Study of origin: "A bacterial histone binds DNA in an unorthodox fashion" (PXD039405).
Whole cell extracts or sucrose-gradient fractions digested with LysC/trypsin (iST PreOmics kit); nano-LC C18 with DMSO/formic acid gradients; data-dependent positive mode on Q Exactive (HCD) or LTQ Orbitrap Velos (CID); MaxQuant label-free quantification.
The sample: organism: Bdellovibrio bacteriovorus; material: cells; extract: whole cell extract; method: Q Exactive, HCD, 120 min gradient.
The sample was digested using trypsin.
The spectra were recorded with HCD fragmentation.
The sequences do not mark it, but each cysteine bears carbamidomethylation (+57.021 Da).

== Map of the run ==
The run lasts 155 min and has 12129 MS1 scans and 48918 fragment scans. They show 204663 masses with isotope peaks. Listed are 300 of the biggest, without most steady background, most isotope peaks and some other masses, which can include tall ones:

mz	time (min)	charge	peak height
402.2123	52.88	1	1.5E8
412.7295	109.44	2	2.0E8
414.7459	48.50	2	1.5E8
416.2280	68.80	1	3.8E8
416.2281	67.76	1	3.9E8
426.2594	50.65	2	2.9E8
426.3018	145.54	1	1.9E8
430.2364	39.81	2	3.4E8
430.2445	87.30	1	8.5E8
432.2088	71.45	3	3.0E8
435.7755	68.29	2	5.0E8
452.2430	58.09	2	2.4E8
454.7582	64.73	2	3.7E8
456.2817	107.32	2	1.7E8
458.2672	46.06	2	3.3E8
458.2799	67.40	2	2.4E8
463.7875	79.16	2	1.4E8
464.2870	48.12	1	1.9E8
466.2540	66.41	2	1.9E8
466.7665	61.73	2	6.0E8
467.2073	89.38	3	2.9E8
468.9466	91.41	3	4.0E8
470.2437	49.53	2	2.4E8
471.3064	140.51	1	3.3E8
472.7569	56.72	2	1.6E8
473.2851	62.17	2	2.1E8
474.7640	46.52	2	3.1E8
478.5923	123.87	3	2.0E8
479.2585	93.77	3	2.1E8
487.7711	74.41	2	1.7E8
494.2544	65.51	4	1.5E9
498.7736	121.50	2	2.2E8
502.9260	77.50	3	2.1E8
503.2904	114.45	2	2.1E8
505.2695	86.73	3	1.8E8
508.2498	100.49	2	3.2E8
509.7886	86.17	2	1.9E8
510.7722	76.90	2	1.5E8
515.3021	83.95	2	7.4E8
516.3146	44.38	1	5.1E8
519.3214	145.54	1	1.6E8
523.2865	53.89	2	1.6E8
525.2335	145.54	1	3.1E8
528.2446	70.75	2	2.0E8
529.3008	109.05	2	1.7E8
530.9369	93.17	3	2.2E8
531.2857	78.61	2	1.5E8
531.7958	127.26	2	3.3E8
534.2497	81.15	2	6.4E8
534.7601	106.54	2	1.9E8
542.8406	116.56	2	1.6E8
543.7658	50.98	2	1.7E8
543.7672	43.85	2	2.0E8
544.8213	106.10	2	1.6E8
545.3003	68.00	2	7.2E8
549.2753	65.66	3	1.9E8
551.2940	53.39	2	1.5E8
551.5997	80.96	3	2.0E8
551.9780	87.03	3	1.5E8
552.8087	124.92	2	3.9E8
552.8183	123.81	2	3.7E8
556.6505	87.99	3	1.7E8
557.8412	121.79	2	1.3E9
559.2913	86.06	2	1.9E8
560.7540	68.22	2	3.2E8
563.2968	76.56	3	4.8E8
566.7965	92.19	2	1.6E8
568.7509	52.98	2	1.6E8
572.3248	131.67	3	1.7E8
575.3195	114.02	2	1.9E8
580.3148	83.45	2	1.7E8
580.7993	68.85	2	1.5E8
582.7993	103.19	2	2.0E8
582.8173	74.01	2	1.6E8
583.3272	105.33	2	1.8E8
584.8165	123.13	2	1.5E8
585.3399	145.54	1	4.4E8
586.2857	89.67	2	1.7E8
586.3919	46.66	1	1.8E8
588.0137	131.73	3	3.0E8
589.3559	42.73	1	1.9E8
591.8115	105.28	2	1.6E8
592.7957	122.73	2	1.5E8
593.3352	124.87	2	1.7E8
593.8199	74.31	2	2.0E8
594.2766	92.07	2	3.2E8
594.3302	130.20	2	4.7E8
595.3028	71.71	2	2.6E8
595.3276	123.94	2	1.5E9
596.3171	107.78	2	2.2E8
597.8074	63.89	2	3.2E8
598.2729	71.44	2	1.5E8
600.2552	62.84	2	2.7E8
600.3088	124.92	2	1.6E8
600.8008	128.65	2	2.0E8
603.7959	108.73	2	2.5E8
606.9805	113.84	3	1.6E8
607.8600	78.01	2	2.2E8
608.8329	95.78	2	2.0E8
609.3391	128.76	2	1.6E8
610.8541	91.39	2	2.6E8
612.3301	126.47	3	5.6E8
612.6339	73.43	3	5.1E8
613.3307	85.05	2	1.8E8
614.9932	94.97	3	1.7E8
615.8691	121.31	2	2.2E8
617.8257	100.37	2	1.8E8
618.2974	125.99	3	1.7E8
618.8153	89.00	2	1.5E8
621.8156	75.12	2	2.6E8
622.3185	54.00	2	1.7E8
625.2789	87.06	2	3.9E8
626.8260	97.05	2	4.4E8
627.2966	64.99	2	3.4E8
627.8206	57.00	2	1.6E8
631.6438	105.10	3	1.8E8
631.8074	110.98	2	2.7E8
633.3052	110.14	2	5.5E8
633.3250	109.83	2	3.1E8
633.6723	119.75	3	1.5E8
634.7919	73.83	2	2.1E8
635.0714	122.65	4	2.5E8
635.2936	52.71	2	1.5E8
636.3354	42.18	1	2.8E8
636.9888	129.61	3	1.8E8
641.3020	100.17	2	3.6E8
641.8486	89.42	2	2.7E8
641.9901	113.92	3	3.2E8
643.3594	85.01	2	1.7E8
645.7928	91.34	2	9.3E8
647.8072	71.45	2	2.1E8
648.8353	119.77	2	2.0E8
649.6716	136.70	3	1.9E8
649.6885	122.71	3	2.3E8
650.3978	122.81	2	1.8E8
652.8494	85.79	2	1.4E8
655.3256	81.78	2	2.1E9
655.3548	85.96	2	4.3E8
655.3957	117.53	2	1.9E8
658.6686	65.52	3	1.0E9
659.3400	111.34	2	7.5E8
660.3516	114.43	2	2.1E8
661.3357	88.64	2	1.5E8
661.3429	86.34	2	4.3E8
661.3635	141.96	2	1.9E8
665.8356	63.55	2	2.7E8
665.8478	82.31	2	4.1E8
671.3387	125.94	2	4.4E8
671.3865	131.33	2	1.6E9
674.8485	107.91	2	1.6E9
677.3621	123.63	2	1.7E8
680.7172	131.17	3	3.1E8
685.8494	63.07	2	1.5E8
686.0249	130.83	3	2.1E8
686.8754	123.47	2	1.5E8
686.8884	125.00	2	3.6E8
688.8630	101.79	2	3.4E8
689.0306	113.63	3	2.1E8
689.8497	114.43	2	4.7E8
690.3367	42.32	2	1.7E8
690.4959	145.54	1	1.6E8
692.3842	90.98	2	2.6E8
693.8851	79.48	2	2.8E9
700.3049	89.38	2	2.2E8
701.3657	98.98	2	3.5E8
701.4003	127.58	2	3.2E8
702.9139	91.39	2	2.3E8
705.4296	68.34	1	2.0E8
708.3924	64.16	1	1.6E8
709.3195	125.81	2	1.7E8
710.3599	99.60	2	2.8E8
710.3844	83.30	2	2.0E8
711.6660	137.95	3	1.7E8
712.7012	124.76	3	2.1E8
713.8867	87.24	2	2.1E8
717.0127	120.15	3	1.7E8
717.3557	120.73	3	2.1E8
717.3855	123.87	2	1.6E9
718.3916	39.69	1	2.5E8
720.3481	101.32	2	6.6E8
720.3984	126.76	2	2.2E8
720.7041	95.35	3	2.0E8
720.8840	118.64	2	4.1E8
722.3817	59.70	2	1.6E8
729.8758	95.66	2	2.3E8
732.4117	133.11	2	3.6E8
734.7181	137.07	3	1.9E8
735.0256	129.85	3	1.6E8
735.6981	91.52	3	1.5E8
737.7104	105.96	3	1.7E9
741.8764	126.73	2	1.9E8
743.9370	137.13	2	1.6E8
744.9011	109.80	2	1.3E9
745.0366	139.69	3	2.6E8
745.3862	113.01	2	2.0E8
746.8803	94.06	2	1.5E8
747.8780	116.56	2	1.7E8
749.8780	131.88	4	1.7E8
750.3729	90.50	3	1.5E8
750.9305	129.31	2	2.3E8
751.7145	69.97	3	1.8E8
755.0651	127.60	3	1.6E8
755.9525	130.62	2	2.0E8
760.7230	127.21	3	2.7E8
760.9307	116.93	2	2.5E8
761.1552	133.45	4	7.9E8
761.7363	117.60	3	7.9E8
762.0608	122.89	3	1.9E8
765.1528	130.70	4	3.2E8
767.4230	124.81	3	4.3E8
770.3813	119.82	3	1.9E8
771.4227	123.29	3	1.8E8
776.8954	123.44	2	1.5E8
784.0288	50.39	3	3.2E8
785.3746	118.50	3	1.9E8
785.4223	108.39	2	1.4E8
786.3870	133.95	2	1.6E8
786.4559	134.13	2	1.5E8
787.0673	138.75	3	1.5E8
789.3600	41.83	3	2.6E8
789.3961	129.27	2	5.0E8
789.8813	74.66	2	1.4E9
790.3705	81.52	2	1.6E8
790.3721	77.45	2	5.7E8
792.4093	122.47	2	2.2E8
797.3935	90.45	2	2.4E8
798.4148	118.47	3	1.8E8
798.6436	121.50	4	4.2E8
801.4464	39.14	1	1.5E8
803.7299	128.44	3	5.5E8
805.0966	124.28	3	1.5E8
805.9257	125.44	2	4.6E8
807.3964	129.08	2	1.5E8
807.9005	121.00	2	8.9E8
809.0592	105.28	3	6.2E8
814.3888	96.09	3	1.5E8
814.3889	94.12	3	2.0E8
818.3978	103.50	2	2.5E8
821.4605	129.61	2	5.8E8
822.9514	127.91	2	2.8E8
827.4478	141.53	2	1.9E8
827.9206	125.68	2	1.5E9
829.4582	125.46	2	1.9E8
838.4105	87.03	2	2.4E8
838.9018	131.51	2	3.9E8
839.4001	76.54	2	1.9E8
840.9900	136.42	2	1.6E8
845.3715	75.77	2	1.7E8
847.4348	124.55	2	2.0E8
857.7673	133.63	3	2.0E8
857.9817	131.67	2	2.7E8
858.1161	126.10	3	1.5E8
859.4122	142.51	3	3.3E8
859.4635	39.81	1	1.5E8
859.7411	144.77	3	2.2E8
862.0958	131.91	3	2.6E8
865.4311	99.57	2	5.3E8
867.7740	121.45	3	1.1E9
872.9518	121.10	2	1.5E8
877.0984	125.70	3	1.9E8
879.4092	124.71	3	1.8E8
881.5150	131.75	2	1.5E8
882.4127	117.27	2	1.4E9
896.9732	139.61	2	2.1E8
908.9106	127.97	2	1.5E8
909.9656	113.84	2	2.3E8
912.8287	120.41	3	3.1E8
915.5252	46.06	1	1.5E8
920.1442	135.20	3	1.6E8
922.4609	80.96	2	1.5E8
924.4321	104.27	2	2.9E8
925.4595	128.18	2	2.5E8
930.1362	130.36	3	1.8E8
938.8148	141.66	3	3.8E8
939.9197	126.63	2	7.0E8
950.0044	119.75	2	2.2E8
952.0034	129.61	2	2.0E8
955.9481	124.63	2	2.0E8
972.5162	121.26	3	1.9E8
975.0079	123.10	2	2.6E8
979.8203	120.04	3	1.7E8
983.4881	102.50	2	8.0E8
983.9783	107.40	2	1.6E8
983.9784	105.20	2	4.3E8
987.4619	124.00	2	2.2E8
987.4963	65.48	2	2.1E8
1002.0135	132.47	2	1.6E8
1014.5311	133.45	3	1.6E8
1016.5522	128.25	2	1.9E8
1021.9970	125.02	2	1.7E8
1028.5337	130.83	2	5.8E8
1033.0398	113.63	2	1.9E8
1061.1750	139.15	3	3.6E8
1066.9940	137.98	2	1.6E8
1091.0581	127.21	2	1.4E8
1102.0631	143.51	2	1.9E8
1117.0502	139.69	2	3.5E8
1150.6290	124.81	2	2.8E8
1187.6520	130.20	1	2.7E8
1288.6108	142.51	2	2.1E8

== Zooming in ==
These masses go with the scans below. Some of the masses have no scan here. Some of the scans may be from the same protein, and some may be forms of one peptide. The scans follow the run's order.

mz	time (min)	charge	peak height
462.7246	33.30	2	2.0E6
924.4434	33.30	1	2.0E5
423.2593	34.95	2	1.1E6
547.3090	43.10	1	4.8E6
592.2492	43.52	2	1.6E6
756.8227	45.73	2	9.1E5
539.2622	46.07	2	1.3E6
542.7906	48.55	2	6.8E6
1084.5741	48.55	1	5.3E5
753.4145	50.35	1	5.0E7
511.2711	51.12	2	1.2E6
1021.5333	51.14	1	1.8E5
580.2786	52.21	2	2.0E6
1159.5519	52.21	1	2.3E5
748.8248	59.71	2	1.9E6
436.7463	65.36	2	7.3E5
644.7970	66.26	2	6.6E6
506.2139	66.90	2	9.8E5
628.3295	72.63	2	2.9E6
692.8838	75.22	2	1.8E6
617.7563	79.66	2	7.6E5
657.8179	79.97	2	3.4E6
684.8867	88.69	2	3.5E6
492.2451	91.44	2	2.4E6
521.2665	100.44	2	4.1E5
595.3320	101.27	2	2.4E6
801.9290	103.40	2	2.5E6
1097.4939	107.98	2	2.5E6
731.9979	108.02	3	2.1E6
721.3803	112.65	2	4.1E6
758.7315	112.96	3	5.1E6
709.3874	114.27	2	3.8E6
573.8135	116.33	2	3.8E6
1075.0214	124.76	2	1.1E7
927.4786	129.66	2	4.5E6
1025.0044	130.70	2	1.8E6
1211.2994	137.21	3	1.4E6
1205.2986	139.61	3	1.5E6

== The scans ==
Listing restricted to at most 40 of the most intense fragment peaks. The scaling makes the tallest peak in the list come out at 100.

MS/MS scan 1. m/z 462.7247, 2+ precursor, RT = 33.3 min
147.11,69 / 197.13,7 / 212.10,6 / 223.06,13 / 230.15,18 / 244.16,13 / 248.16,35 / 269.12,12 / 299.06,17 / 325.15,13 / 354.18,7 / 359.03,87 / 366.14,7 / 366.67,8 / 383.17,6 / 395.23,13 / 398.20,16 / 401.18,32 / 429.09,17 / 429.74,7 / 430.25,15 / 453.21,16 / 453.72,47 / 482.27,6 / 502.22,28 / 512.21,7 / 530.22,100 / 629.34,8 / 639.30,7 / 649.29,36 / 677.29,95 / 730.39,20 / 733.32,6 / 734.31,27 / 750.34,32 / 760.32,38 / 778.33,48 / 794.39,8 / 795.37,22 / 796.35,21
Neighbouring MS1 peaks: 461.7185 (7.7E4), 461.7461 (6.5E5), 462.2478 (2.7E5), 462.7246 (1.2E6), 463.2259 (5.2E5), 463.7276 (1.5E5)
Putative IDs:
  ERDEFTK [0.99]
Fragment annotation:
147.11: y1
248.16: y2
395.23: y3
639.30: y5
398.20: y6++
401.18: b3
530.22: b4
677.29: b5
778.33: b6
230.15: y2-H2O
269.12: b2-NH3
383.17: b3-H2O
512.21: b4-H2O
760.32: b6-H2O
502.22: a4
649.29: a5
750.34: a6
453.72: precursor-H2O++

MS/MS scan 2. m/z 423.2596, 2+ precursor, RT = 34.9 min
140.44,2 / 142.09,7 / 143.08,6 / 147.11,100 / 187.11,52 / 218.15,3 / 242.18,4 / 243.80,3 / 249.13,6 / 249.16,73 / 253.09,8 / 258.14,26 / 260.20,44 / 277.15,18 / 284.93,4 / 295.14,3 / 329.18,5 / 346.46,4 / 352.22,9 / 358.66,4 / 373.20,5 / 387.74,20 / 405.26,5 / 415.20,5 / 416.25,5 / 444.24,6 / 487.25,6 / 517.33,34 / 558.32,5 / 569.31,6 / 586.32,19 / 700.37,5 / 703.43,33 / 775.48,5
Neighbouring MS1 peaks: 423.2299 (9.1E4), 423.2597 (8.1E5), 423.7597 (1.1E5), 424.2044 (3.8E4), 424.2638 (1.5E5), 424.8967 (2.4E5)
Putative IDs:
  GGTLTGVIK [0.30]
Fragment annotation:
147.11: y1
260.20: y2
517.33: y5
329.18: b4
487.25: b6
586.32: b7
242.18: y2-H2O
558.32: a7
258.14: int TGV
373.20: int GTLT

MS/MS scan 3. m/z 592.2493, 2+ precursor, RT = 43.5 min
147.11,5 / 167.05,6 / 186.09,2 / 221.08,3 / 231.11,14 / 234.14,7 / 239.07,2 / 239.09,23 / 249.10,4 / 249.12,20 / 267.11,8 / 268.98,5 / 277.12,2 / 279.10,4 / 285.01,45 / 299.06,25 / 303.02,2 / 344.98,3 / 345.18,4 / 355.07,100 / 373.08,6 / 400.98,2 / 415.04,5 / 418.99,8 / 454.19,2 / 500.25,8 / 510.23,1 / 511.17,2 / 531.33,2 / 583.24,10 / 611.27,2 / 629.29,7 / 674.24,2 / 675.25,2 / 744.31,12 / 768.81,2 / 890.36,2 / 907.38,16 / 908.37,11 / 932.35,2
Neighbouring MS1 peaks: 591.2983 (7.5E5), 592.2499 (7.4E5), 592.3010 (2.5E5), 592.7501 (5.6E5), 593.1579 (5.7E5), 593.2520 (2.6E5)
Putative IDs:
  EFYDEHESK [0.99]
Fragment annotation:
147.11: y1
234.14: y2
500.25: y4
629.29: y5
744.31: y6
907.38: y7
454.19: y7++
277.12: b2
345.18: y3-H2O
611.27: y5-H2O
249.12: a2
583.24: precursor-H2O++
511.17: int DEHE

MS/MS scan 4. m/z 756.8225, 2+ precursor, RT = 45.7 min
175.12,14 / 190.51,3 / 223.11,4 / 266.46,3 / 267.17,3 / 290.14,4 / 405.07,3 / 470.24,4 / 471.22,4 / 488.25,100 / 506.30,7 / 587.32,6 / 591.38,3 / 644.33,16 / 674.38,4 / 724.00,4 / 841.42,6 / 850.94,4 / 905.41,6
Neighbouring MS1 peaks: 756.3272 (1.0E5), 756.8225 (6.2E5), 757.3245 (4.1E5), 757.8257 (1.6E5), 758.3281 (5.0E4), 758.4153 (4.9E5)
Putative IDs:
  YSDNQNM[Oxidation]GVPTDR [0.99]
Fragment annotation:
175.12: y1
290.14: y2
488.25: y4
587.32: y5
644.33: y6
905.41: y8
470.24: y4-H2O
471.22: y4-NH3
841.42: y8-CH4SO
223.11: a2

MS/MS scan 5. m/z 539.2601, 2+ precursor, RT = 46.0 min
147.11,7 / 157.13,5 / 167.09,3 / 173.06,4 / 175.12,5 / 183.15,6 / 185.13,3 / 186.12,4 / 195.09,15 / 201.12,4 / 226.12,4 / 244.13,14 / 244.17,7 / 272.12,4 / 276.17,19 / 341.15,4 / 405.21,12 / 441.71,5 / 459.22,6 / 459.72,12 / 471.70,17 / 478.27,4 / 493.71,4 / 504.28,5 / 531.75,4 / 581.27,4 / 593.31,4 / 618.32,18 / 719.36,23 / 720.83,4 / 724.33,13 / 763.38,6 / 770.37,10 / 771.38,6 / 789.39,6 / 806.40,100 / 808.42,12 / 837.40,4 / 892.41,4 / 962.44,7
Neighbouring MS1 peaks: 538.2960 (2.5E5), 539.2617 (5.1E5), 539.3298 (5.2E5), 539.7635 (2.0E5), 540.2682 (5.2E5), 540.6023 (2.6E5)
Putative IDs:
  DGVSTNVETR [0.99]
Fragment annotation:
175.12: y1
276.17: y2
405.21: y3
504.28: y4
618.32: y5
719.36: y6
806.40: y7
173.06: b2
272.12: b3
341.15: b4-H2O
244.13: a3

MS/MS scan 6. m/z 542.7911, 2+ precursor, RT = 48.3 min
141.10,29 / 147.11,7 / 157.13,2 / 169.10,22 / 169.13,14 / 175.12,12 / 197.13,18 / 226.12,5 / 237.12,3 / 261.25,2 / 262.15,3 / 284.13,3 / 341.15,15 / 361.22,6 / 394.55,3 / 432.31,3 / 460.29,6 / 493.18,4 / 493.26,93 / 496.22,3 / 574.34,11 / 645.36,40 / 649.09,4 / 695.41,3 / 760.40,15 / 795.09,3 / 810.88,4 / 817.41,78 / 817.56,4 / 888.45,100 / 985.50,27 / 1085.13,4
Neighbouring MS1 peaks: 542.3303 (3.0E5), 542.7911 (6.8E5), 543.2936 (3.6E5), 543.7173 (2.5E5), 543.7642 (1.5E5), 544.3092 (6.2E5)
Putative IDs:
  VPAGDANVVSR [0.99]
Fragment annotation:
175.12: y1
262.15: y2
361.22: y3
460.29: y4
574.34: y5
645.36: y6
760.40: y7
817.41: y8
888.45: y9
985.50: y10
493.26: y10++
197.13: b2
169.13: a2
141.10: int PA-CO
169.10: int PA
226.12: int PAG
341.15: int PAGD

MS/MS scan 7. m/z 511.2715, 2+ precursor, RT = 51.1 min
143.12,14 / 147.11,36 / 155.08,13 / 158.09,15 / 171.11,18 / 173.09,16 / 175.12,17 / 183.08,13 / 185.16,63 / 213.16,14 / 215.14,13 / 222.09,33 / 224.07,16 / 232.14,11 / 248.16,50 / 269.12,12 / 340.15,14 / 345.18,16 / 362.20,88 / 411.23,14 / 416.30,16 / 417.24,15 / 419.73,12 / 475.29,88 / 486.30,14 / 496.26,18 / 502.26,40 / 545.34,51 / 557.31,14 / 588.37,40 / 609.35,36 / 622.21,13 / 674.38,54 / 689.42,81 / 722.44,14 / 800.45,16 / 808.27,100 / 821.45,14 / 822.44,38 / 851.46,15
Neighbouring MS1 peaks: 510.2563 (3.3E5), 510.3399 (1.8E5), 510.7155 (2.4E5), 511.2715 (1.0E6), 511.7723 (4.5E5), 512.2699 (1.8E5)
Putative IDs:
  EAFEELRK [0.85]
Fragment annotation:
147.11: y1
416.30: y3
545.34: y4
674.38: y5
821.45: y6
411.23: y6++
183.08: b2-H2O
173.09: a2
502.26: precursor-H2O++

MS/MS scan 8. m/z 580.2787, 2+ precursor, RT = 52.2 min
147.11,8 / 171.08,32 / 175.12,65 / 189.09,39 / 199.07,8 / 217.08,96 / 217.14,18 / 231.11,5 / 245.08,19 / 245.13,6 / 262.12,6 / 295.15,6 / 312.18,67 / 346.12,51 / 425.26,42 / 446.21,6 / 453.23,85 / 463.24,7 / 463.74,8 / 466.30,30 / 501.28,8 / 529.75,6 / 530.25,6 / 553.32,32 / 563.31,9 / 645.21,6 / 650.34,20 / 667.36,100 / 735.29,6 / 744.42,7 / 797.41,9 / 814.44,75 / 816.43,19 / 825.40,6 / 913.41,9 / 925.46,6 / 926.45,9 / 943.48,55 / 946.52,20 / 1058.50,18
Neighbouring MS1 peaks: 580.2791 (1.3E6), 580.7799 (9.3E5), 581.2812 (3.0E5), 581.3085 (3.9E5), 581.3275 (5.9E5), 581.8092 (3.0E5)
Putative IDs:
  TDEFNQLHR [0.99]
Fragment annotation:
175.12: y1
312.18: y2
425.26: y3
553.32: y4
667.36: y5
814.44: y6
943.48: y7
1058.50: y8
529.75: y8++
217.08: b2
346.12: b3
735.29: b6
295.15: y2-NH3
650.34: y5-NH3
797.41: y6-NH3
925.46: y7-H2O
926.45: y7-NH3
463.24: y7-H2O++
199.07: b2-H2O
189.09: a2
245.08: int DE
262.12: int FN
530.25: y8++ isotope

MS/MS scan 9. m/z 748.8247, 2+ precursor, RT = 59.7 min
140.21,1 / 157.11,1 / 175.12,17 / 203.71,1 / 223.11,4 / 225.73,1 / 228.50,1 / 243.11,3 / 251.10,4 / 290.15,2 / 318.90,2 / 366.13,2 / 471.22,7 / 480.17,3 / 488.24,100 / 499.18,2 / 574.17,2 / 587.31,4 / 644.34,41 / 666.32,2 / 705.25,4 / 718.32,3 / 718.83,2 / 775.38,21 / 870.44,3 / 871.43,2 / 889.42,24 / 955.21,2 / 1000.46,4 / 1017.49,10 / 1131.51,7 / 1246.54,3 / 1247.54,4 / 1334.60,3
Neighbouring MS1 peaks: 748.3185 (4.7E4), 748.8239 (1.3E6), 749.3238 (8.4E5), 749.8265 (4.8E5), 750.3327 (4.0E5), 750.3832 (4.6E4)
Against scan 4, this peptide measures about 16.00 Da lighter. Recurring here: scan 4's y1, y2, y4, y5 and y6. Shifted by that mass: scan 4's y8 to 889.42.
Putative IDs:
  YSDNQNMGVPTDR [0.99]
Fragment annotation:
175.12: y1
290.15: y2
488.24: y4
587.31: y5
644.34: y6
775.38: y7
889.42: y8
1017.49: y9
1131.51: y10
1246.54: y11
251.10: b2
366.13: b3
480.17: b4
157.11: y1-H2O
471.22: y4-NH3
1000.46: y9-NH3
705.25: b6-NH3
223.11: a2
243.11: int NQ
1247.54: y11 isotope

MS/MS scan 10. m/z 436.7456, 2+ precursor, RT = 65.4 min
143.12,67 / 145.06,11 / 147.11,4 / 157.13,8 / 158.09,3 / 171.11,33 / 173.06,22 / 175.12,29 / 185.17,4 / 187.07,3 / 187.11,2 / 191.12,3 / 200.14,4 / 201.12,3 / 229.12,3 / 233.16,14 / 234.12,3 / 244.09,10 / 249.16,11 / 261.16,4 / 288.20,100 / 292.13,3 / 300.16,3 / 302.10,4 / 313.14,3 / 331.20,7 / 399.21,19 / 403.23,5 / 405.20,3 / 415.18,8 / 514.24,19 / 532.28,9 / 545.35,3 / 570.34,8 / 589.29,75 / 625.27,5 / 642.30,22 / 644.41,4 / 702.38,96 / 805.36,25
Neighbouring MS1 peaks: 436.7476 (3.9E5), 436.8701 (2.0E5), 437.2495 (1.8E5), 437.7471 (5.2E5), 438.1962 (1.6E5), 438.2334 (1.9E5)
Putative IDs:
  AVLGEDIR [0.99]
Fragment annotation:
175.12: y1
288.20: y2
403.23: y3
532.28: y4
589.29: y5
702.38: y6
171.11: b2
158.09: y1-NH3
143.12: a2
187.07: int GE
201.12: int DI-CO
229.12: int DI
300.16: int LGE
302.10: int GED
415.18: int LGED

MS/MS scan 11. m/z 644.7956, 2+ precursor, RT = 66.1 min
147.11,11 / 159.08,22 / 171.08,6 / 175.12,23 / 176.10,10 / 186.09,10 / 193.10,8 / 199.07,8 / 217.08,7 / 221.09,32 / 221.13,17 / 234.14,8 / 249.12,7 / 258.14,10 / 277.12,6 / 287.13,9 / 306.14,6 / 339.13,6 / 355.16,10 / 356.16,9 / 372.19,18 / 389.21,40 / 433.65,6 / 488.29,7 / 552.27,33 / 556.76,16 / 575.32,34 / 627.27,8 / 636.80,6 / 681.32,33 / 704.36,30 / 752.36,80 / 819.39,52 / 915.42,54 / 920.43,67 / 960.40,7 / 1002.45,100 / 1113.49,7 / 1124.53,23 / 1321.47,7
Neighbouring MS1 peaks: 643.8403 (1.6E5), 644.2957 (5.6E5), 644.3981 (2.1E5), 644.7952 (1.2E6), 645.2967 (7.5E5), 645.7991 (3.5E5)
Putative IDs:
  TGQSYAETFER [0.99]
Fragment annotation:
175.12: y1
552.27: y4
681.32: y5
752.36: y6
915.42: y7
1002.45: y8
159.08: b2
287.13: b3
556.76: y9-H2O++
356.16: b4-H2O
186.09: int GQ
221.13: int TF-CO
249.12: int TF
277.12: int FE

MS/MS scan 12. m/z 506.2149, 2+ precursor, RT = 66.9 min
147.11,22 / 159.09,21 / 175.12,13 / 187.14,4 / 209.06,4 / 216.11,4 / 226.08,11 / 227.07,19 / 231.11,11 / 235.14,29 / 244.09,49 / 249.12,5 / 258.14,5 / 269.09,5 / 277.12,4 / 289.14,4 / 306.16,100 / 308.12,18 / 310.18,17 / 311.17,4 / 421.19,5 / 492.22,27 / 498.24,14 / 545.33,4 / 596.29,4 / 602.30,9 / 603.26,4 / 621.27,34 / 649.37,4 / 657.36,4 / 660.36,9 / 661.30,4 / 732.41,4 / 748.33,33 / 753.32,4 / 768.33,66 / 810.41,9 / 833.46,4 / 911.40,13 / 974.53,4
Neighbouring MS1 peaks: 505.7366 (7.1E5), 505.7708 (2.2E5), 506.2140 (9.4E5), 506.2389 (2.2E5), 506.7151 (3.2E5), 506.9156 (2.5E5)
Putative IDs:
  DQFEADMR [0.99]
Fragment annotation:
175.12: y1
306.16: y2
421.19: y3
492.22: y4
621.27: y5
768.33: y6
244.09: b2
289.14: y2-NH3
603.26: y5-H2O
226.08: b2-H2O
227.07: b2-NH3
249.12: int FE-CO
277.12: int FE
Looks chimeric with: VYSYGMYK, charge 2, m/z 505.74; its peaks: y1 147.11, y2 310.18, y4 498.24, y5 661.30, y6 748.33, y7 911.40

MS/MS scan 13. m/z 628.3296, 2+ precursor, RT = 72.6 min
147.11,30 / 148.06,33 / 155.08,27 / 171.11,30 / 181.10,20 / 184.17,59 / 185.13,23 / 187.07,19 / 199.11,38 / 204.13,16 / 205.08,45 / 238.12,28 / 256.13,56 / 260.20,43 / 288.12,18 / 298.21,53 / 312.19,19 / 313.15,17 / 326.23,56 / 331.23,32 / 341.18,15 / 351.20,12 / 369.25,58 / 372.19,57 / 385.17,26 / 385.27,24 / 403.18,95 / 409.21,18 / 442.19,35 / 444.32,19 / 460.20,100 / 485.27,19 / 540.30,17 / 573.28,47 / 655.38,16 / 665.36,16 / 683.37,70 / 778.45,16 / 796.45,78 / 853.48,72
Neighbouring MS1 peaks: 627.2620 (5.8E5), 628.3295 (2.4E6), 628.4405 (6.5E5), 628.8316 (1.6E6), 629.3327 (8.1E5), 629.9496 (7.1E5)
Putative IDs:
  KQDPTILGPTGE [0.99]
Fragment annotation:
148.06: y1
205.08: y2
403.18: y4
460.20: y5
573.28: y6
372.19: b3
683.37: b6
796.45: b7
853.48: b8
187.07: y2-H2O
288.12: y3-H2O
385.17: y4-H2O
442.19: y5-H2O
665.36: b6-H2O
778.45: b7-H2O
655.38: a6
155.08: int GP
171.11: int LG
181.10: int PT-H2O
199.11: int PT
238.12: int GPT-H2O
256.13: int GPT
312.19: int PTI
313.15: int GPTG

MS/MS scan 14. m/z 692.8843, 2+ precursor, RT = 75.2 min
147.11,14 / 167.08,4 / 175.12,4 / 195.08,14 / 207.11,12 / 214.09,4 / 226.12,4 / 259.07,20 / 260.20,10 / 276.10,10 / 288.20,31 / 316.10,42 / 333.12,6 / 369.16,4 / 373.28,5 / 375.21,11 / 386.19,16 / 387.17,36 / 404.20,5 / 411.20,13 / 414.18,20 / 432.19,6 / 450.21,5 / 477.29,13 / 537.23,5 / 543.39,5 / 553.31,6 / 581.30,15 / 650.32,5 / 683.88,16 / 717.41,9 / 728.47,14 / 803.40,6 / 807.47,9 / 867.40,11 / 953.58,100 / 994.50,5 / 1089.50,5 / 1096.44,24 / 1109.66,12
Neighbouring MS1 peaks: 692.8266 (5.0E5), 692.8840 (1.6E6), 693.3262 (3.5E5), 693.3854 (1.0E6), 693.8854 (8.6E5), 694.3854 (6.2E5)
Putative IDs:
  QM[Oxidation]GVPQGQGIIIK [0.99]
Fragment annotation:
147.11: y1
260.20: y2
373.28: y3
543.39: y5
728.47: y7
953.58: y9
477.29: y9++
1109.66: y11
276.10: b2
333.12: b3
432.19: b4
259.07: b2-NH3
316.10: b3-NH3
414.18: b4-H2O
404.20: a4
683.88: precursor-H2O++
226.12: int PQ
411.20: int PQGQ
581.30: int PQGQGI

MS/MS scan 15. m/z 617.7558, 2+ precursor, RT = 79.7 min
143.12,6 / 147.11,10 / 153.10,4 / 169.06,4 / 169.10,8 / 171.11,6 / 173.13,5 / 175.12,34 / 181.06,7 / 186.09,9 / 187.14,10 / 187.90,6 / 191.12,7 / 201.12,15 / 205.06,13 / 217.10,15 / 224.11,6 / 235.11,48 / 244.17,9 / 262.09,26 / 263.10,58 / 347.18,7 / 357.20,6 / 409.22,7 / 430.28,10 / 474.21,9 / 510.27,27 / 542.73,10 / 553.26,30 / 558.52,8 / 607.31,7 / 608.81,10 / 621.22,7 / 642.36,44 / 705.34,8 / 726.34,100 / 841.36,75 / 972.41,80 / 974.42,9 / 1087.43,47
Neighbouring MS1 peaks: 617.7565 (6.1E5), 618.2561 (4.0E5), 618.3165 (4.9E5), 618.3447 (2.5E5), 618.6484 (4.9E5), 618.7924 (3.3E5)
Putative IDs:
  FDMDSETAYR [0.99]
Fragment annotation:
175.12: y1
409.22: y3
510.27: y4
726.34: y6
841.36: y7
972.41: y8
1087.43: y9
263.10: b2
235.11: a2

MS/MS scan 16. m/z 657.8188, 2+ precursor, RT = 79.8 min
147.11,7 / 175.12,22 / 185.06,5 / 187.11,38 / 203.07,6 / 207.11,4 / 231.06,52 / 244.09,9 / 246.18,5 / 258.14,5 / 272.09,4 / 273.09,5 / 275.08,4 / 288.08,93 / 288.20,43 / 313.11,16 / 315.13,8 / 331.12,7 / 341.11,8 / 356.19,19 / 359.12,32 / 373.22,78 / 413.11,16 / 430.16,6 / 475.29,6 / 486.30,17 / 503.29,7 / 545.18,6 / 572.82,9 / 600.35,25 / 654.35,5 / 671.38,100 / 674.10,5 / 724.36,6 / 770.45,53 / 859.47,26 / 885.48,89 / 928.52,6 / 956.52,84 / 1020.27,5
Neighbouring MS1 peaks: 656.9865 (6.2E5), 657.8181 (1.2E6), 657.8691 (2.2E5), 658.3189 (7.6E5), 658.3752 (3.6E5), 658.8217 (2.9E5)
Putative IDs:
  DDGAADVANIPTR [0.99]
Fragment annotation:
175.12: y1
373.22: y3
486.30: y4
600.35: y5
671.38: y6
770.45: y7
885.48: y8
956.52: y9
231.06: b2
288.08: b3
359.12: b4
430.16: b5
545.18: b6
356.19: y3-NH3
654.35: y6-NH3
341.11: b4-H2O
203.07: a2
331.12: a4
244.09: int DGA
315.13: int DGAA

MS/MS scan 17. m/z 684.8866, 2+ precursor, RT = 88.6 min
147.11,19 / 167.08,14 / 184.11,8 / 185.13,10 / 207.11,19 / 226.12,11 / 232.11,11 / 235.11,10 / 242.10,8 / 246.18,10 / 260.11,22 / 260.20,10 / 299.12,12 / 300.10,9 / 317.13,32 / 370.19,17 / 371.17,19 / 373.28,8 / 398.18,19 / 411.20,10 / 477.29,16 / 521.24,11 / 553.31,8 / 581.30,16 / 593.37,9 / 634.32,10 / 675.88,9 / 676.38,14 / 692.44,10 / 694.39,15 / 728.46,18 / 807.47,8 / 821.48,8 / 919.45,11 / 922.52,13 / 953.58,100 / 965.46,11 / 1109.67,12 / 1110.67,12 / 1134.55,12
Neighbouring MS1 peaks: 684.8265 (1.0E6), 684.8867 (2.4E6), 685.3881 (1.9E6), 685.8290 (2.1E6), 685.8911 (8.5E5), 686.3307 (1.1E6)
Relative to scan 14, this peptide measures about 16.00 Da lighter. Shared peaks include that scan's y1, y2, y3, y7, y9, y9++ and y11. Moved by the same mass: scan 14's b2 to 260.11, b3 to 317.13.
Putative IDs:
  QMGVPQGQGIIIK [0.99]
Fragment annotation:
147.11: y1
260.20: y2
373.28: y3
728.46: y7
953.58: y9
477.29: y9++
1109.67: y11
260.11: b2
317.13: b3
242.10: b2-H2O
299.12: b3-H2O
300.10: b3-NH3
398.18: b4-H2O
232.11: a2
675.88: precursor-H2O++
226.12: int PQ
411.20: int PQGQ
581.30: int PQGQGI
676.38: precursor-H2O++ isotope
1110.67: y11 isotope

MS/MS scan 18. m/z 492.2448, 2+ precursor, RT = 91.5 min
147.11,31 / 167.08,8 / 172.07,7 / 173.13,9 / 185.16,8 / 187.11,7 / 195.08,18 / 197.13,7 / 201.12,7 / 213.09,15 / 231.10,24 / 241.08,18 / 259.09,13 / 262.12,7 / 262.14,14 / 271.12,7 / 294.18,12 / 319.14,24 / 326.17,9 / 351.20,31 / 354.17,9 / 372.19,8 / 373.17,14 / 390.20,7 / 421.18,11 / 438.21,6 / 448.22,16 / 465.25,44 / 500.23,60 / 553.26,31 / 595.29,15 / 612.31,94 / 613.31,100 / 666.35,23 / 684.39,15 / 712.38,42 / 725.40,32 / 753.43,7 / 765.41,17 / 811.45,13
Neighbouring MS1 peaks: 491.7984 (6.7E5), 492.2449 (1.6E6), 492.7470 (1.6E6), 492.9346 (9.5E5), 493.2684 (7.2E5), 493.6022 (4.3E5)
Putative IDs:
  EEIFNGFK [0.99]
Fragment annotation:
147.11: y1
294.18: y2
351.20: y3
465.25: y4
612.31: y5
725.40: y6
259.09: b2
448.22: y4-NH3
595.29: y5-NH3
241.08: b2-H2O
354.17: b3-H2O
231.10: a2
172.07: int NG
262.12: int FN
319.14: int FNG

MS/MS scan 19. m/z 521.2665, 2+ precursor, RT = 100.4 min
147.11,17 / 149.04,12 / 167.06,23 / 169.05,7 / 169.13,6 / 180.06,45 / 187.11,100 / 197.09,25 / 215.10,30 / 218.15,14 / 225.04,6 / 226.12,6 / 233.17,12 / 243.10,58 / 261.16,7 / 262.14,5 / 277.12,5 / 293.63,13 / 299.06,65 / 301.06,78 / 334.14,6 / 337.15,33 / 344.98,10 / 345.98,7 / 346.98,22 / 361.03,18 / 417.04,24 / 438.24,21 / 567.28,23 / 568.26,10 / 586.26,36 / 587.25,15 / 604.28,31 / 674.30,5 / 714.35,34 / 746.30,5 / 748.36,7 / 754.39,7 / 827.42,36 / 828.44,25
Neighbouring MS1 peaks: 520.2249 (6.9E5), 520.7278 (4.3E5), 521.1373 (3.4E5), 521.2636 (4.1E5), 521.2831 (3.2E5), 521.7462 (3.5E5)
Putative IDs:
  DVLFEGYAK [0.99]
Fragment annotation:
147.11: y1
218.15: y2
438.24: y4
567.28: y5
714.35: y6
827.42: y7
215.10: b2
197.09: b2-H2O
187.11: a2
334.14: int FEG

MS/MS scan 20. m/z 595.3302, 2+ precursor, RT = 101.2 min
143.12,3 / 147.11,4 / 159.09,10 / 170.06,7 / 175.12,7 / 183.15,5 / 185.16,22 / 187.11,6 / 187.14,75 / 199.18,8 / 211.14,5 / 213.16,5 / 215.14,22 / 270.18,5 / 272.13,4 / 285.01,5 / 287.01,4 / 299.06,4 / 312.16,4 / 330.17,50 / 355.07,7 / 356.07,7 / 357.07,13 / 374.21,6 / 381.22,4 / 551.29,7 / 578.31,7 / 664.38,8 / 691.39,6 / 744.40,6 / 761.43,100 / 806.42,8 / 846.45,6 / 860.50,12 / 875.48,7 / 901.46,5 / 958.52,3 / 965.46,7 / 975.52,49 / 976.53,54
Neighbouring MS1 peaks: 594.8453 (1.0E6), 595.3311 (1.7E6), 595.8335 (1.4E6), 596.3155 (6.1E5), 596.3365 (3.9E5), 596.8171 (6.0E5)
Putative IDs:
  TIDVPLYVNR [0.99]
Fragment annotation:
175.12: y1
551.29: y4
664.38: y5
761.43: y6
381.22: y6++
860.50: y7
975.52: y8
215.14: b2
330.17: b3
272.13: y2-NH3
744.40: y6-NH3
312.16: b3-H2O
187.14: a2
183.15: int PL-CO
211.14: int PL
374.21: int PLY
Looks chimeric with: VIGLDIGSSSIK, charge 2, m/z 594.85; its peaks: y1 147.11, b2 213.16, b3 270.18, y6 578.31, y7 691.39, y8 806.42, y10 976.53

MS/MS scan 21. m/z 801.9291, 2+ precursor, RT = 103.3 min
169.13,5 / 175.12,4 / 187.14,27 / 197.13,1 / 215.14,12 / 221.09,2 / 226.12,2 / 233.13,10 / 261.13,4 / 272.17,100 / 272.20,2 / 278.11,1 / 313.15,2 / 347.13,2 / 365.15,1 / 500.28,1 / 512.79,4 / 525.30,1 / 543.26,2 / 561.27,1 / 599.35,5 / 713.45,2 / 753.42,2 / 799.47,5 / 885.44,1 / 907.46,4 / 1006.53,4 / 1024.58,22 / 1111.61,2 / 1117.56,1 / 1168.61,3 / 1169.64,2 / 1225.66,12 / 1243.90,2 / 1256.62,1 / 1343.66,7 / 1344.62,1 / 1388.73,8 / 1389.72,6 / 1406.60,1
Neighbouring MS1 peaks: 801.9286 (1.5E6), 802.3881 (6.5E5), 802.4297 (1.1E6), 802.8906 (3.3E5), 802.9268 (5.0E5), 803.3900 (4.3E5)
Putative IDs:
  TIYGGSPQSIVLDPR [0.99]
Fragment annotation:
175.12: y1
272.17: y2
500.28: y4
599.35: y5
799.47: y7
1024.58: y9
512.79: y9++
1111.61: y10
1225.66: y12
215.14: b2
197.13: b2-H2O
561.27: b6-H2O
187.14: a2
221.09: int YG
226.12: int PQ
278.11: int YGG
313.15: int SPQ
365.15: int YGGS
525.30: int PQSIV

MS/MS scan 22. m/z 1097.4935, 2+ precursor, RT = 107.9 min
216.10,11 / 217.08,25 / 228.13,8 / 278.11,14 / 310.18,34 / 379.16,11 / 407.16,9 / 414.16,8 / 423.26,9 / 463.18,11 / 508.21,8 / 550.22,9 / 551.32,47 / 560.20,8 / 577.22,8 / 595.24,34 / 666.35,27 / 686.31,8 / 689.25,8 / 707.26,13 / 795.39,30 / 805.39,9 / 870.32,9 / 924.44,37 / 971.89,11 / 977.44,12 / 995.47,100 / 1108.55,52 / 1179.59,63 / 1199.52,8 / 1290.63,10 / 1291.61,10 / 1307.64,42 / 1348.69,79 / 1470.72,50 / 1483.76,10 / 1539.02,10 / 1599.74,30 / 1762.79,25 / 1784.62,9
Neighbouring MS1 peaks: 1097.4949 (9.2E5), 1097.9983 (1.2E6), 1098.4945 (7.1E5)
Putative IDs:
  SETNYEYQAIAEEDGAIYK [0.99]
Fragment annotation:
310.18: y2
423.26: y3
551.32: y5
666.35: y6
795.39: y7
924.44: y8
995.47: y9
1108.55: y10
1179.59: y11
1307.64: y12
1470.72: y13
1599.74: y14
1762.79: y15
217.08: b2
595.24: b5
1199.52: b10
1290.63: y12-NH3
414.16: b4-H2O
577.22: b5-H2O
707.26: b6-NH3
870.32: b7-NH3
216.10: int TN
278.11: int NY
379.16: int TNY
407.16: int NYE
508.21: int ETNY

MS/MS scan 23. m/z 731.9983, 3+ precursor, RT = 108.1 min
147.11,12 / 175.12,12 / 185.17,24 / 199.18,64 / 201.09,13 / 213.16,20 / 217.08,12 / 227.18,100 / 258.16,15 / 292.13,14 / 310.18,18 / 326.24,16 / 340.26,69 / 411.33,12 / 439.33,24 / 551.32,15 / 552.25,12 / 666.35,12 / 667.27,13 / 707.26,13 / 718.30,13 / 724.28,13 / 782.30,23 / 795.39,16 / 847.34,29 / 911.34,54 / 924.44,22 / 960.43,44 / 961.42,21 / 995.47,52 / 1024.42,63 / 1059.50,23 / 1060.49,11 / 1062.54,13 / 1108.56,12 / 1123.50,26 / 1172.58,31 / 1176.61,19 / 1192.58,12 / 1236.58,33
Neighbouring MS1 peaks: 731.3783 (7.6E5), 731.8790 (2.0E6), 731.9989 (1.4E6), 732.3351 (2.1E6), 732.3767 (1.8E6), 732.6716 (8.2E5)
Same neutral mass as scan 22, in a different charge state and at about the same time. Recurring here: that scan's b2, y2, y5, y6, y7, y8, y9 and y10.
Putative IDs:
  SETNYEYQAIAEEDGAIYK [0.99]
Fragment annotation:
147.11: y1
310.18: y2
551.32: y5
666.35: y6
795.39: y7
924.44: y8
995.47: y9
1108.56: y10
217.08: b2
724.28: b6
707.26: b6-NH3

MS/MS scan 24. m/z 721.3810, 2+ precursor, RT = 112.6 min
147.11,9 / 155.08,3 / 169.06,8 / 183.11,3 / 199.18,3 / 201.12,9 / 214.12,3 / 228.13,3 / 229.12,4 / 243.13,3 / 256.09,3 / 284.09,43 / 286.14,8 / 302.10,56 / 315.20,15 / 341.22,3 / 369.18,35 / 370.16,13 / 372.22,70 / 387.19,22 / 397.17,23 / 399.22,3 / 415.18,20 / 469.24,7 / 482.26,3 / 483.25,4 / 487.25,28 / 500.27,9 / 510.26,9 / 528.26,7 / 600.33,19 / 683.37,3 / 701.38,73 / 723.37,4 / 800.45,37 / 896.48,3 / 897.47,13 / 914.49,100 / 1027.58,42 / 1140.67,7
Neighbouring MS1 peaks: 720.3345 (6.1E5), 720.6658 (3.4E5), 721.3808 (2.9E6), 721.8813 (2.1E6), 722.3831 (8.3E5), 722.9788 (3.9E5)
Putative IDs:
  EGDLLNVTLDGPAK [0.99]
Fragment annotation:
147.11: y1
315.20: y3
372.22: y4
487.25: y5
600.33: y6
701.38: y7
800.45: y8
914.49: y9
1027.58: y10
1140.67: y11
302.10: b3
415.18: b4
528.26: b5
201.12: y2-NH3
469.24: y5-H2O
683.37: y7-H2O
896.48: y9-H2O
897.47: y9-NH3
169.06: b2-H2O
284.09: b3-H2O
397.17: b4-H2O
510.26: b5-H2O
723.37: b7-H2O
387.19: a4
500.27: a5
155.08: int GP
214.12: int NV
228.13: int LN
229.12: int DL
286.14: int GDL
341.22: int LLN
399.22: int GDLL

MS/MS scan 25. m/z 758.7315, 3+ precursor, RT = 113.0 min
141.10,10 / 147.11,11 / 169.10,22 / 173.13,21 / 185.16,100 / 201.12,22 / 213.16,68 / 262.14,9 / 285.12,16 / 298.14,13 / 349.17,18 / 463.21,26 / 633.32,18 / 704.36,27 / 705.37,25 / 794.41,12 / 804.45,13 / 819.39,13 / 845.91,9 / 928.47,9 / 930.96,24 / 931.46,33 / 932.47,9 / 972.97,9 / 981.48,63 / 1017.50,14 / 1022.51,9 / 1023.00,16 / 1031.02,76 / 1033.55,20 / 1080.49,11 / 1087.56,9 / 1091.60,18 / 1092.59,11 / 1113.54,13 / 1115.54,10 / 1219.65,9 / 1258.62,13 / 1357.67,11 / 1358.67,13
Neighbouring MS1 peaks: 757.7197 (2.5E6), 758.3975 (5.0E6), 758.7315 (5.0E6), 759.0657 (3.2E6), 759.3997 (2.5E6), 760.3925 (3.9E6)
Putative IDs:
  VIVTGLIRPEDFNDAGINSDK as its M+1 isotope [0.99]
Fragment annotation:
147.11: y1
262.14: y2
349.17: y3
463.21: y4
633.32: y6
704.36: y7
819.39: y8
1080.49: y10
845.91: y15++
930.96: y17++
981.48: y18++
1031.02: y19++
1087.56: y20++
213.16: b2
972.97: y18-NH3++
1022.51: y19-NH3++
185.16: a2
173.13: int VT-CO
201.12: int VT
931.46: y17++ isotope
1023.00: y19-NH3++ isotope

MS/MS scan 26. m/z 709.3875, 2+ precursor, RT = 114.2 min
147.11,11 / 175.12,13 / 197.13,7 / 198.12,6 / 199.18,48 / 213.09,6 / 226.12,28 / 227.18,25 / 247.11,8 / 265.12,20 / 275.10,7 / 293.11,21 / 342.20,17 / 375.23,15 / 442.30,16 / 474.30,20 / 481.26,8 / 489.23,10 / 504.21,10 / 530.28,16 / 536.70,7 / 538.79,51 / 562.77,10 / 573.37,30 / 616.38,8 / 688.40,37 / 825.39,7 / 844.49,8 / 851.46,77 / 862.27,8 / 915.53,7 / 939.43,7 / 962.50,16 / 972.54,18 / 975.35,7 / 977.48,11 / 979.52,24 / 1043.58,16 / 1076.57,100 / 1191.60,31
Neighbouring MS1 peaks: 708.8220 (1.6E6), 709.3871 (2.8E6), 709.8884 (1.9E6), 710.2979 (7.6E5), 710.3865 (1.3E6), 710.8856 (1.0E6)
Putative IDs:
  LLDPQYDVVSLR [0.98]
Fragment annotation:
175.12: y1
375.23: y3
474.30: y4
573.37: y5
688.40: y6
851.46: y7
979.52: y8
1076.57: y9
538.79: y9++
1191.60: y10
227.18: b2
342.20: b3
962.50: y8-NH3
481.26: y8-H2O++
530.28: y9-NH3++
199.18: a2
198.12: int PQ-CO
213.09: int DP
226.12: int PQ
504.21: int DPQY
Looks chimeric with: FTQAGAEVSALLGR, charge 2, m/z 710.38; its peaks: y6 616.38, y8 844.49, y10 972.54, y11 1043.58

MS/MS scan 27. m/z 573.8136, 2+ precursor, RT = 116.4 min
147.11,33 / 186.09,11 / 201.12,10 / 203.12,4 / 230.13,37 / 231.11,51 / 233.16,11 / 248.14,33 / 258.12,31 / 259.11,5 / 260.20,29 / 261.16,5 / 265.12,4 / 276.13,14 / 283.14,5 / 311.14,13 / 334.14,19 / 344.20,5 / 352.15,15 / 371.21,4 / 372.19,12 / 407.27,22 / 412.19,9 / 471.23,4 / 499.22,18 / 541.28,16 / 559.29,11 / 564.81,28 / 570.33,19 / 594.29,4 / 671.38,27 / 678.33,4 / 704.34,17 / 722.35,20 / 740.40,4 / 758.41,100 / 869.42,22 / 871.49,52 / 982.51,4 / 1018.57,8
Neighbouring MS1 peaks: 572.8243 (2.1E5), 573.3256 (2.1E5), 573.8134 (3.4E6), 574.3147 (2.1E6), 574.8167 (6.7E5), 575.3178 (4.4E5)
Putative IDs:
  QFISTYFLK [0.99]
Fragment annotation:
147.11: y1
260.20: y2
407.27: y3
570.33: y4
671.38: y5
758.41: y6
871.49: y7
1018.57: y8
276.13: b2
740.40: y6-H2O
258.12: b2-H2O
259.11: b2-NH3
371.21: b3-H2O
372.19: b3-NH3
559.29: b5-H2O
722.35: b6-H2O
869.42: b7-H2O
982.51: b8-H2O
248.14: a2
564.81: precursor-H2O++
201.12: int IS
233.16: int FI-CO
261.16: int FI
265.12: int TY
283.14: int YF-CO
311.14: int YF
334.14: int STY-H2O
352.15: int STY
412.19: int TYF
499.22: int STYF

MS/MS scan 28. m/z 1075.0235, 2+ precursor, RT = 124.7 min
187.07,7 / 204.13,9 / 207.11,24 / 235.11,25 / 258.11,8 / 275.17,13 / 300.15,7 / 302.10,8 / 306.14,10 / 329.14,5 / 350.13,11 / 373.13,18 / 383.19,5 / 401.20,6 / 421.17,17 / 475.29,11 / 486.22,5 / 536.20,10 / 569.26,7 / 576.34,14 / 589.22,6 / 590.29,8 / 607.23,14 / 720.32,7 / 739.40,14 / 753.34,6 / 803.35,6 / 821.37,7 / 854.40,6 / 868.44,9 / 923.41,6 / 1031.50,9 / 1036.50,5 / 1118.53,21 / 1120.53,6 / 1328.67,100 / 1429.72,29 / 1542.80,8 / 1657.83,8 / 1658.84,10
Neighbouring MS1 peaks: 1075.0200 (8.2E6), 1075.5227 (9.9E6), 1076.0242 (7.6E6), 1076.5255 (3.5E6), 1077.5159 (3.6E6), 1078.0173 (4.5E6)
Putative IDs:
  AYADADLTPISYEYTSLAGK [0.99]
Fragment annotation:
204.13: y2
275.17: y3
475.29: y5
576.34: y6
739.40: y7
868.44: y8
1328.67: y12
1429.72: y13
1542.80: y14
1657.83: y15
235.11: b2
306.14: b3
421.17: b4
607.23: b6
720.32: b7
821.37: b8
1031.50: b10
1118.53: b11
589.22: b6-H2O
803.35: b8-H2O
207.11: a2
187.07: int AD
258.11: int ADA
300.15: int ADL
302.10: int DAD
350.13: int YAD
373.13: int ADAD
401.20: int ADLT
753.34: int PISYEY
1658.84: y15 isotope

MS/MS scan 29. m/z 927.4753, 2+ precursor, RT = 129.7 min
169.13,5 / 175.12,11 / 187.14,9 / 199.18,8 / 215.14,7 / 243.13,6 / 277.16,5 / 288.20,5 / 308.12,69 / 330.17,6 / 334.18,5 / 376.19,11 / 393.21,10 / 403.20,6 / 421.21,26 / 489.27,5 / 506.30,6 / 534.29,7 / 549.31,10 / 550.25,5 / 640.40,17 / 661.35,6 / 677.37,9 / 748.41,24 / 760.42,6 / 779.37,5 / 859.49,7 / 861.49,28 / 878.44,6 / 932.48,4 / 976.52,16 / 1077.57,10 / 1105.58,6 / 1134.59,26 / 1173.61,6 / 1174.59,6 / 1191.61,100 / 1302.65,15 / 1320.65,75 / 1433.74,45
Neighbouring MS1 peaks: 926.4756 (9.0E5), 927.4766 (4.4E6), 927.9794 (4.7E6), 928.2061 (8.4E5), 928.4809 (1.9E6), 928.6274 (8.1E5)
Putative IDs:
  SGYLLEGGTDIAQNFLR [0.99]
Fragment annotation:
175.12: y1
288.20: y2
549.31: y4
677.37: y5
748.41: y6
861.49: y7
976.52: y8
1077.57: y9
1134.59: y10
1191.61: y11
1320.65: y12
1433.74: y13
308.12: b3
421.21: b4
534.29: b5
1173.61: y11-H2O
1174.59: y11-NH3
1302.65: y12-H2O
403.20: b4-H2O
393.21: a4
506.30: a5
215.14: int LE-CO
243.13: int LE
277.16: int YL
330.17: int TDI
334.18: int GYL

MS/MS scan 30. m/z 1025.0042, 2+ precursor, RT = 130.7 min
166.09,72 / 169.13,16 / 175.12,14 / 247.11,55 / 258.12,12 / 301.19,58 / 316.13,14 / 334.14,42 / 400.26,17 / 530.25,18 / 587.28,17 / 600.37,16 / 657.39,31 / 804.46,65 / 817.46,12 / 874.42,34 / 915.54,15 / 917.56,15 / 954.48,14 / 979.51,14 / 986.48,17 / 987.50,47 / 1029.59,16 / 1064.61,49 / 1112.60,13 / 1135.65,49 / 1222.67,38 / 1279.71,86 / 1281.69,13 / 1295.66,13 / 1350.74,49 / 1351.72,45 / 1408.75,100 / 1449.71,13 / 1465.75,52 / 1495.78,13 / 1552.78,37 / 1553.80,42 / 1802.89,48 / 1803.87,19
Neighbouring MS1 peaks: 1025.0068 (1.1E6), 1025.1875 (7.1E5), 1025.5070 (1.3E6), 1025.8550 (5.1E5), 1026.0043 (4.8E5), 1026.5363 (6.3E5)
Putative IDs:
  VM[Oxidation]SYSDAGSAFIFGSLVGPK [0.99]
Fragment annotation:
301.19: y3
400.26: y4
600.37: y6
657.39: y7
804.46: y8
917.56: y9
1064.61: y10
1135.65: y11
1222.67: y12
1279.71: y13
1350.74: y14
1465.75: y15
1552.78: y16
1802.89: y18
247.11: b2
334.14: b3
316.13: b3-H2O

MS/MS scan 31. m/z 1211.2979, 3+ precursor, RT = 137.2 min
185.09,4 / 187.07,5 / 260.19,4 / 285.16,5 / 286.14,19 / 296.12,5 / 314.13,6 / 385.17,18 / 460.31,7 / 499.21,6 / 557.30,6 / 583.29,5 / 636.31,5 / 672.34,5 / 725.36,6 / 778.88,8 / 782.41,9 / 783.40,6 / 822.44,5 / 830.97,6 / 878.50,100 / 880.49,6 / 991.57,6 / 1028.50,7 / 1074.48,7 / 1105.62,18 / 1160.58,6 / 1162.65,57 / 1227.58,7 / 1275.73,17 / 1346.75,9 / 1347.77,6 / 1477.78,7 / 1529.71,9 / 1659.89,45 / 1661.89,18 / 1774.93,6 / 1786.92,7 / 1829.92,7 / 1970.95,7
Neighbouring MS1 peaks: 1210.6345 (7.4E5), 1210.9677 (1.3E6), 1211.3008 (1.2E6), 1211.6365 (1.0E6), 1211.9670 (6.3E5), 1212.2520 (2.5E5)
Putative IDs:
  GEVLGTNAM[Oxidation]GQGIVTELVANPSEAIGNIPYSASLLK as its M+2 isotope [0.85]
Fragment annotation:
260.19: y2
460.31: y4
878.50: y8
991.57: y9
1105.62: y10
1162.65: y11
1275.73: y12
1346.75: y13
1659.89: y16
1786.92: y35++
187.07: b2
286.14: b3
557.30: b6
1074.48: b11
1227.58: b13-NH3
185.09: int PS
285.16: int VAN
296.12: int PSE-H2O
314.13: int PSE
385.17: int PSEA

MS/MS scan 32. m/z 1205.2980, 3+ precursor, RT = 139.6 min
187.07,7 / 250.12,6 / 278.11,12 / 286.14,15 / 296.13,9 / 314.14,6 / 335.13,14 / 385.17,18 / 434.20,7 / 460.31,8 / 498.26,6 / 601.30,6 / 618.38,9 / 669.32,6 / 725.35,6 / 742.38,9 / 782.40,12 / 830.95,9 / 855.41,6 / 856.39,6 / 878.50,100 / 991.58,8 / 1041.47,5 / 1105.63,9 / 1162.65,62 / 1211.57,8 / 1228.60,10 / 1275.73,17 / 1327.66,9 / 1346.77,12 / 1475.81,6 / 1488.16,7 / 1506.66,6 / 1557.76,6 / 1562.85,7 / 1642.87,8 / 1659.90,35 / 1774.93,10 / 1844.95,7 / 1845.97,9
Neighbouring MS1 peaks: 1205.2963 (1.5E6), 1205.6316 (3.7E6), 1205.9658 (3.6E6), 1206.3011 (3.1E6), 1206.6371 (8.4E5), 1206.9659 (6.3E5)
Putative IDs:
  GEVLGTNAMGQGIVTELVANPSEAIGNIPYSASLLK [0.99]
Fragment annotation:
460.31: y4
618.38: y6
878.50: y8
991.58: y9
1105.63: y10
1162.65: y11
1275.73: y12
1346.77: y13
1475.81: y14
1562.85: y15
1659.90: y16
187.07: b2
286.14: b3
742.38: b8
1228.60: b13
1327.66: b14
1557.76: b16
1642.87: y16-NH3
725.35: b8-NH3
855.41: b9-H2O
856.39: b9-NH3
1041.47: b11-NH3
1211.57: b13-NH3
296.13: int PSE-H2O
314.14: int PSE
385.17: int PSEA
498.26: int PSEAI

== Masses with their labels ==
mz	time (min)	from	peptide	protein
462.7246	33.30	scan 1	ERDEFTK	Uncharacterized protein (Q6MQ44)
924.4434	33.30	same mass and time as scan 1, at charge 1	ERDEFTK	Uncharacterized protein (Q6MQ44)
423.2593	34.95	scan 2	GGTLTGVIK (only a guess)	Uncharacterized protein (Q6MRE0), if the peptide is right
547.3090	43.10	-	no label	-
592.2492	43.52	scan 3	EFYDEHESK	Uncharacterized protein (Q6MQ44)
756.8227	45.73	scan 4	YSDNQNM[Oxidation]GVPTDR	flgH
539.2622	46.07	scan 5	DGVSTNVETR	VWFA domain-containing protein (Q6MIM2)
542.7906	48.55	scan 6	VPAGDANVVSR	Uncharacterized protein (Q6MRE0)
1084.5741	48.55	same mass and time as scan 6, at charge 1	VPAGDANVVSR	Uncharacterized protein (Q6MRE0)
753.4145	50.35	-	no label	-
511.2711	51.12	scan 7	EAFEELRK	Uncharacterized protein (Q6MQ44)
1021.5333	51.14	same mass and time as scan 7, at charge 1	EAFEELRK	Uncharacterized protein (Q6MQ44)
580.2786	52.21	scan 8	TDEFNQLHR	Uncharacterized protein (Q6MQ44)
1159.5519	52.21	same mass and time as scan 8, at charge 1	TDEFNQLHR	Uncharacterized protein (Q6MQ44)
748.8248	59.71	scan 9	YSDNQNMGVPTDR	flgH
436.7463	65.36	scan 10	AVLGEDIR	Uncharacterized protein (Q6MH57)
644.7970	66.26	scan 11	TGQSYAETFER	VWFA domain-containing protein (Q6MIM2)
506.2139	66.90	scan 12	DQFEADMR	Uncharacterized protein (Q6MQ44)
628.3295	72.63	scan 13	KQDPTILGPTGE	Uncharacterized protein (Q6MQ44)
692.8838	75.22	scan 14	QM[Oxidation]GVPQGQGIIIK	Uncharacterized protein (Q6MRE0)
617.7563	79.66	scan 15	FDMDSETAYR	VWFA domain-containing protein (Q6MIM2)
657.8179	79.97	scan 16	DDGAADVANIPTR	flgH
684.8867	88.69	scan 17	QMGVPQGQGIIIK	Uncharacterized protein (Q6MRE0)
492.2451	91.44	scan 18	EEIFNGFK	Uncharacterized protein (Q6MRE0)
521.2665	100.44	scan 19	DVLFEGYAK	Uncharacterized protein (Q6MRE0)
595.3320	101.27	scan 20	TIDVPLYVNR	Uncharacterized protein (Q6MH57)
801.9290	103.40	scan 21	TIYGGSPQSIVLDPR	VWFA domain-containing protein (Q6MIM2)
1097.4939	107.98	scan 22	SETNYEYQAIAEEDGAIYK	Uncharacterized protein (Q6MRE0)
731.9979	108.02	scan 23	SETNYEYQAIAEEDGAIYK	Uncharacterized protein (Q6MRE0)
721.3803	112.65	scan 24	EGDLLNVTLDGPAK	flgH
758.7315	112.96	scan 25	VIVTGLIRPEDFNDAGINSDK as its M+1 isotope	flgH
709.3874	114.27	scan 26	LLDPQYDVVSLR	flgH
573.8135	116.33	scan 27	QFISTYFLK	Uncharacterized protein (Q6MRE0)
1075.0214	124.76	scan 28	AYADADLTPISYEYTSLAGK	Uncharacterized protein (Q6MRE0)
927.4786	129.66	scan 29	SGYLLEGGTDIAQNFLR	VWFA domain-containing protein (Q6MIM2)
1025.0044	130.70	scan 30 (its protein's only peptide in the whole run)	VM[Oxidation]SYSDAGSAFIFGSLVGPK	psuT (rests on one peptide)
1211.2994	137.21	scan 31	GEVLGTNAM[Oxidation]GQGIVTELVANPSEAIGNIPYSASLLK as its M+2 isotope	Uncharacterized protein (Q6MRE0)
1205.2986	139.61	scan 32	GEVLGTNAMGQGIVTELVANPSEAIGNIPYSASLLK	Uncharacterized protein (Q6MRE0)

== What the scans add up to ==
- Scans 1, 3, 7, 8, 12 and 13: 6 peptides of Uncharacterized protein (Bd0641, Q6MQ44). These scans cover residues 228-235, 298-304, 325-333, 346-353, 367-375 and 415-426 of its 426 residues.
- Scans 4, 9, 16, 24, 25 and 26: 5 peptides of Flagellar L-ring protein (flgH, Q6MQD8). These scans cover residues 48-60, 102-115, 173-185 and 212-244 of its 250 residues.
- Scans 5, 11, 15, 21 and 29: 5 peptides of VWFA domain-containing protein (Bd3132, Q6MIM2). These scans cover residues 41-50, 157-171, 270-279, 401-417 and 445-455 of its 549 residues.
- Scans 6, 14, 17, 18, 19, 22, 23, 27, 28, 31 and 32: 8 peptides of Uncharacterized protein (Bd0147, Q6MRE0). These scans cover residues 41-49, 72-80, 94-113, 167-185, 193-200, 221-256, 262-272 and 289-301 of its 311 residues. Scan 2 may belong here too.
- Scans 10 and 20: 2 peptides of Uncharacterized protein (Bd3701, Q6MH57). These scans cover residues 161-168 and 202-211 of its 309 residues.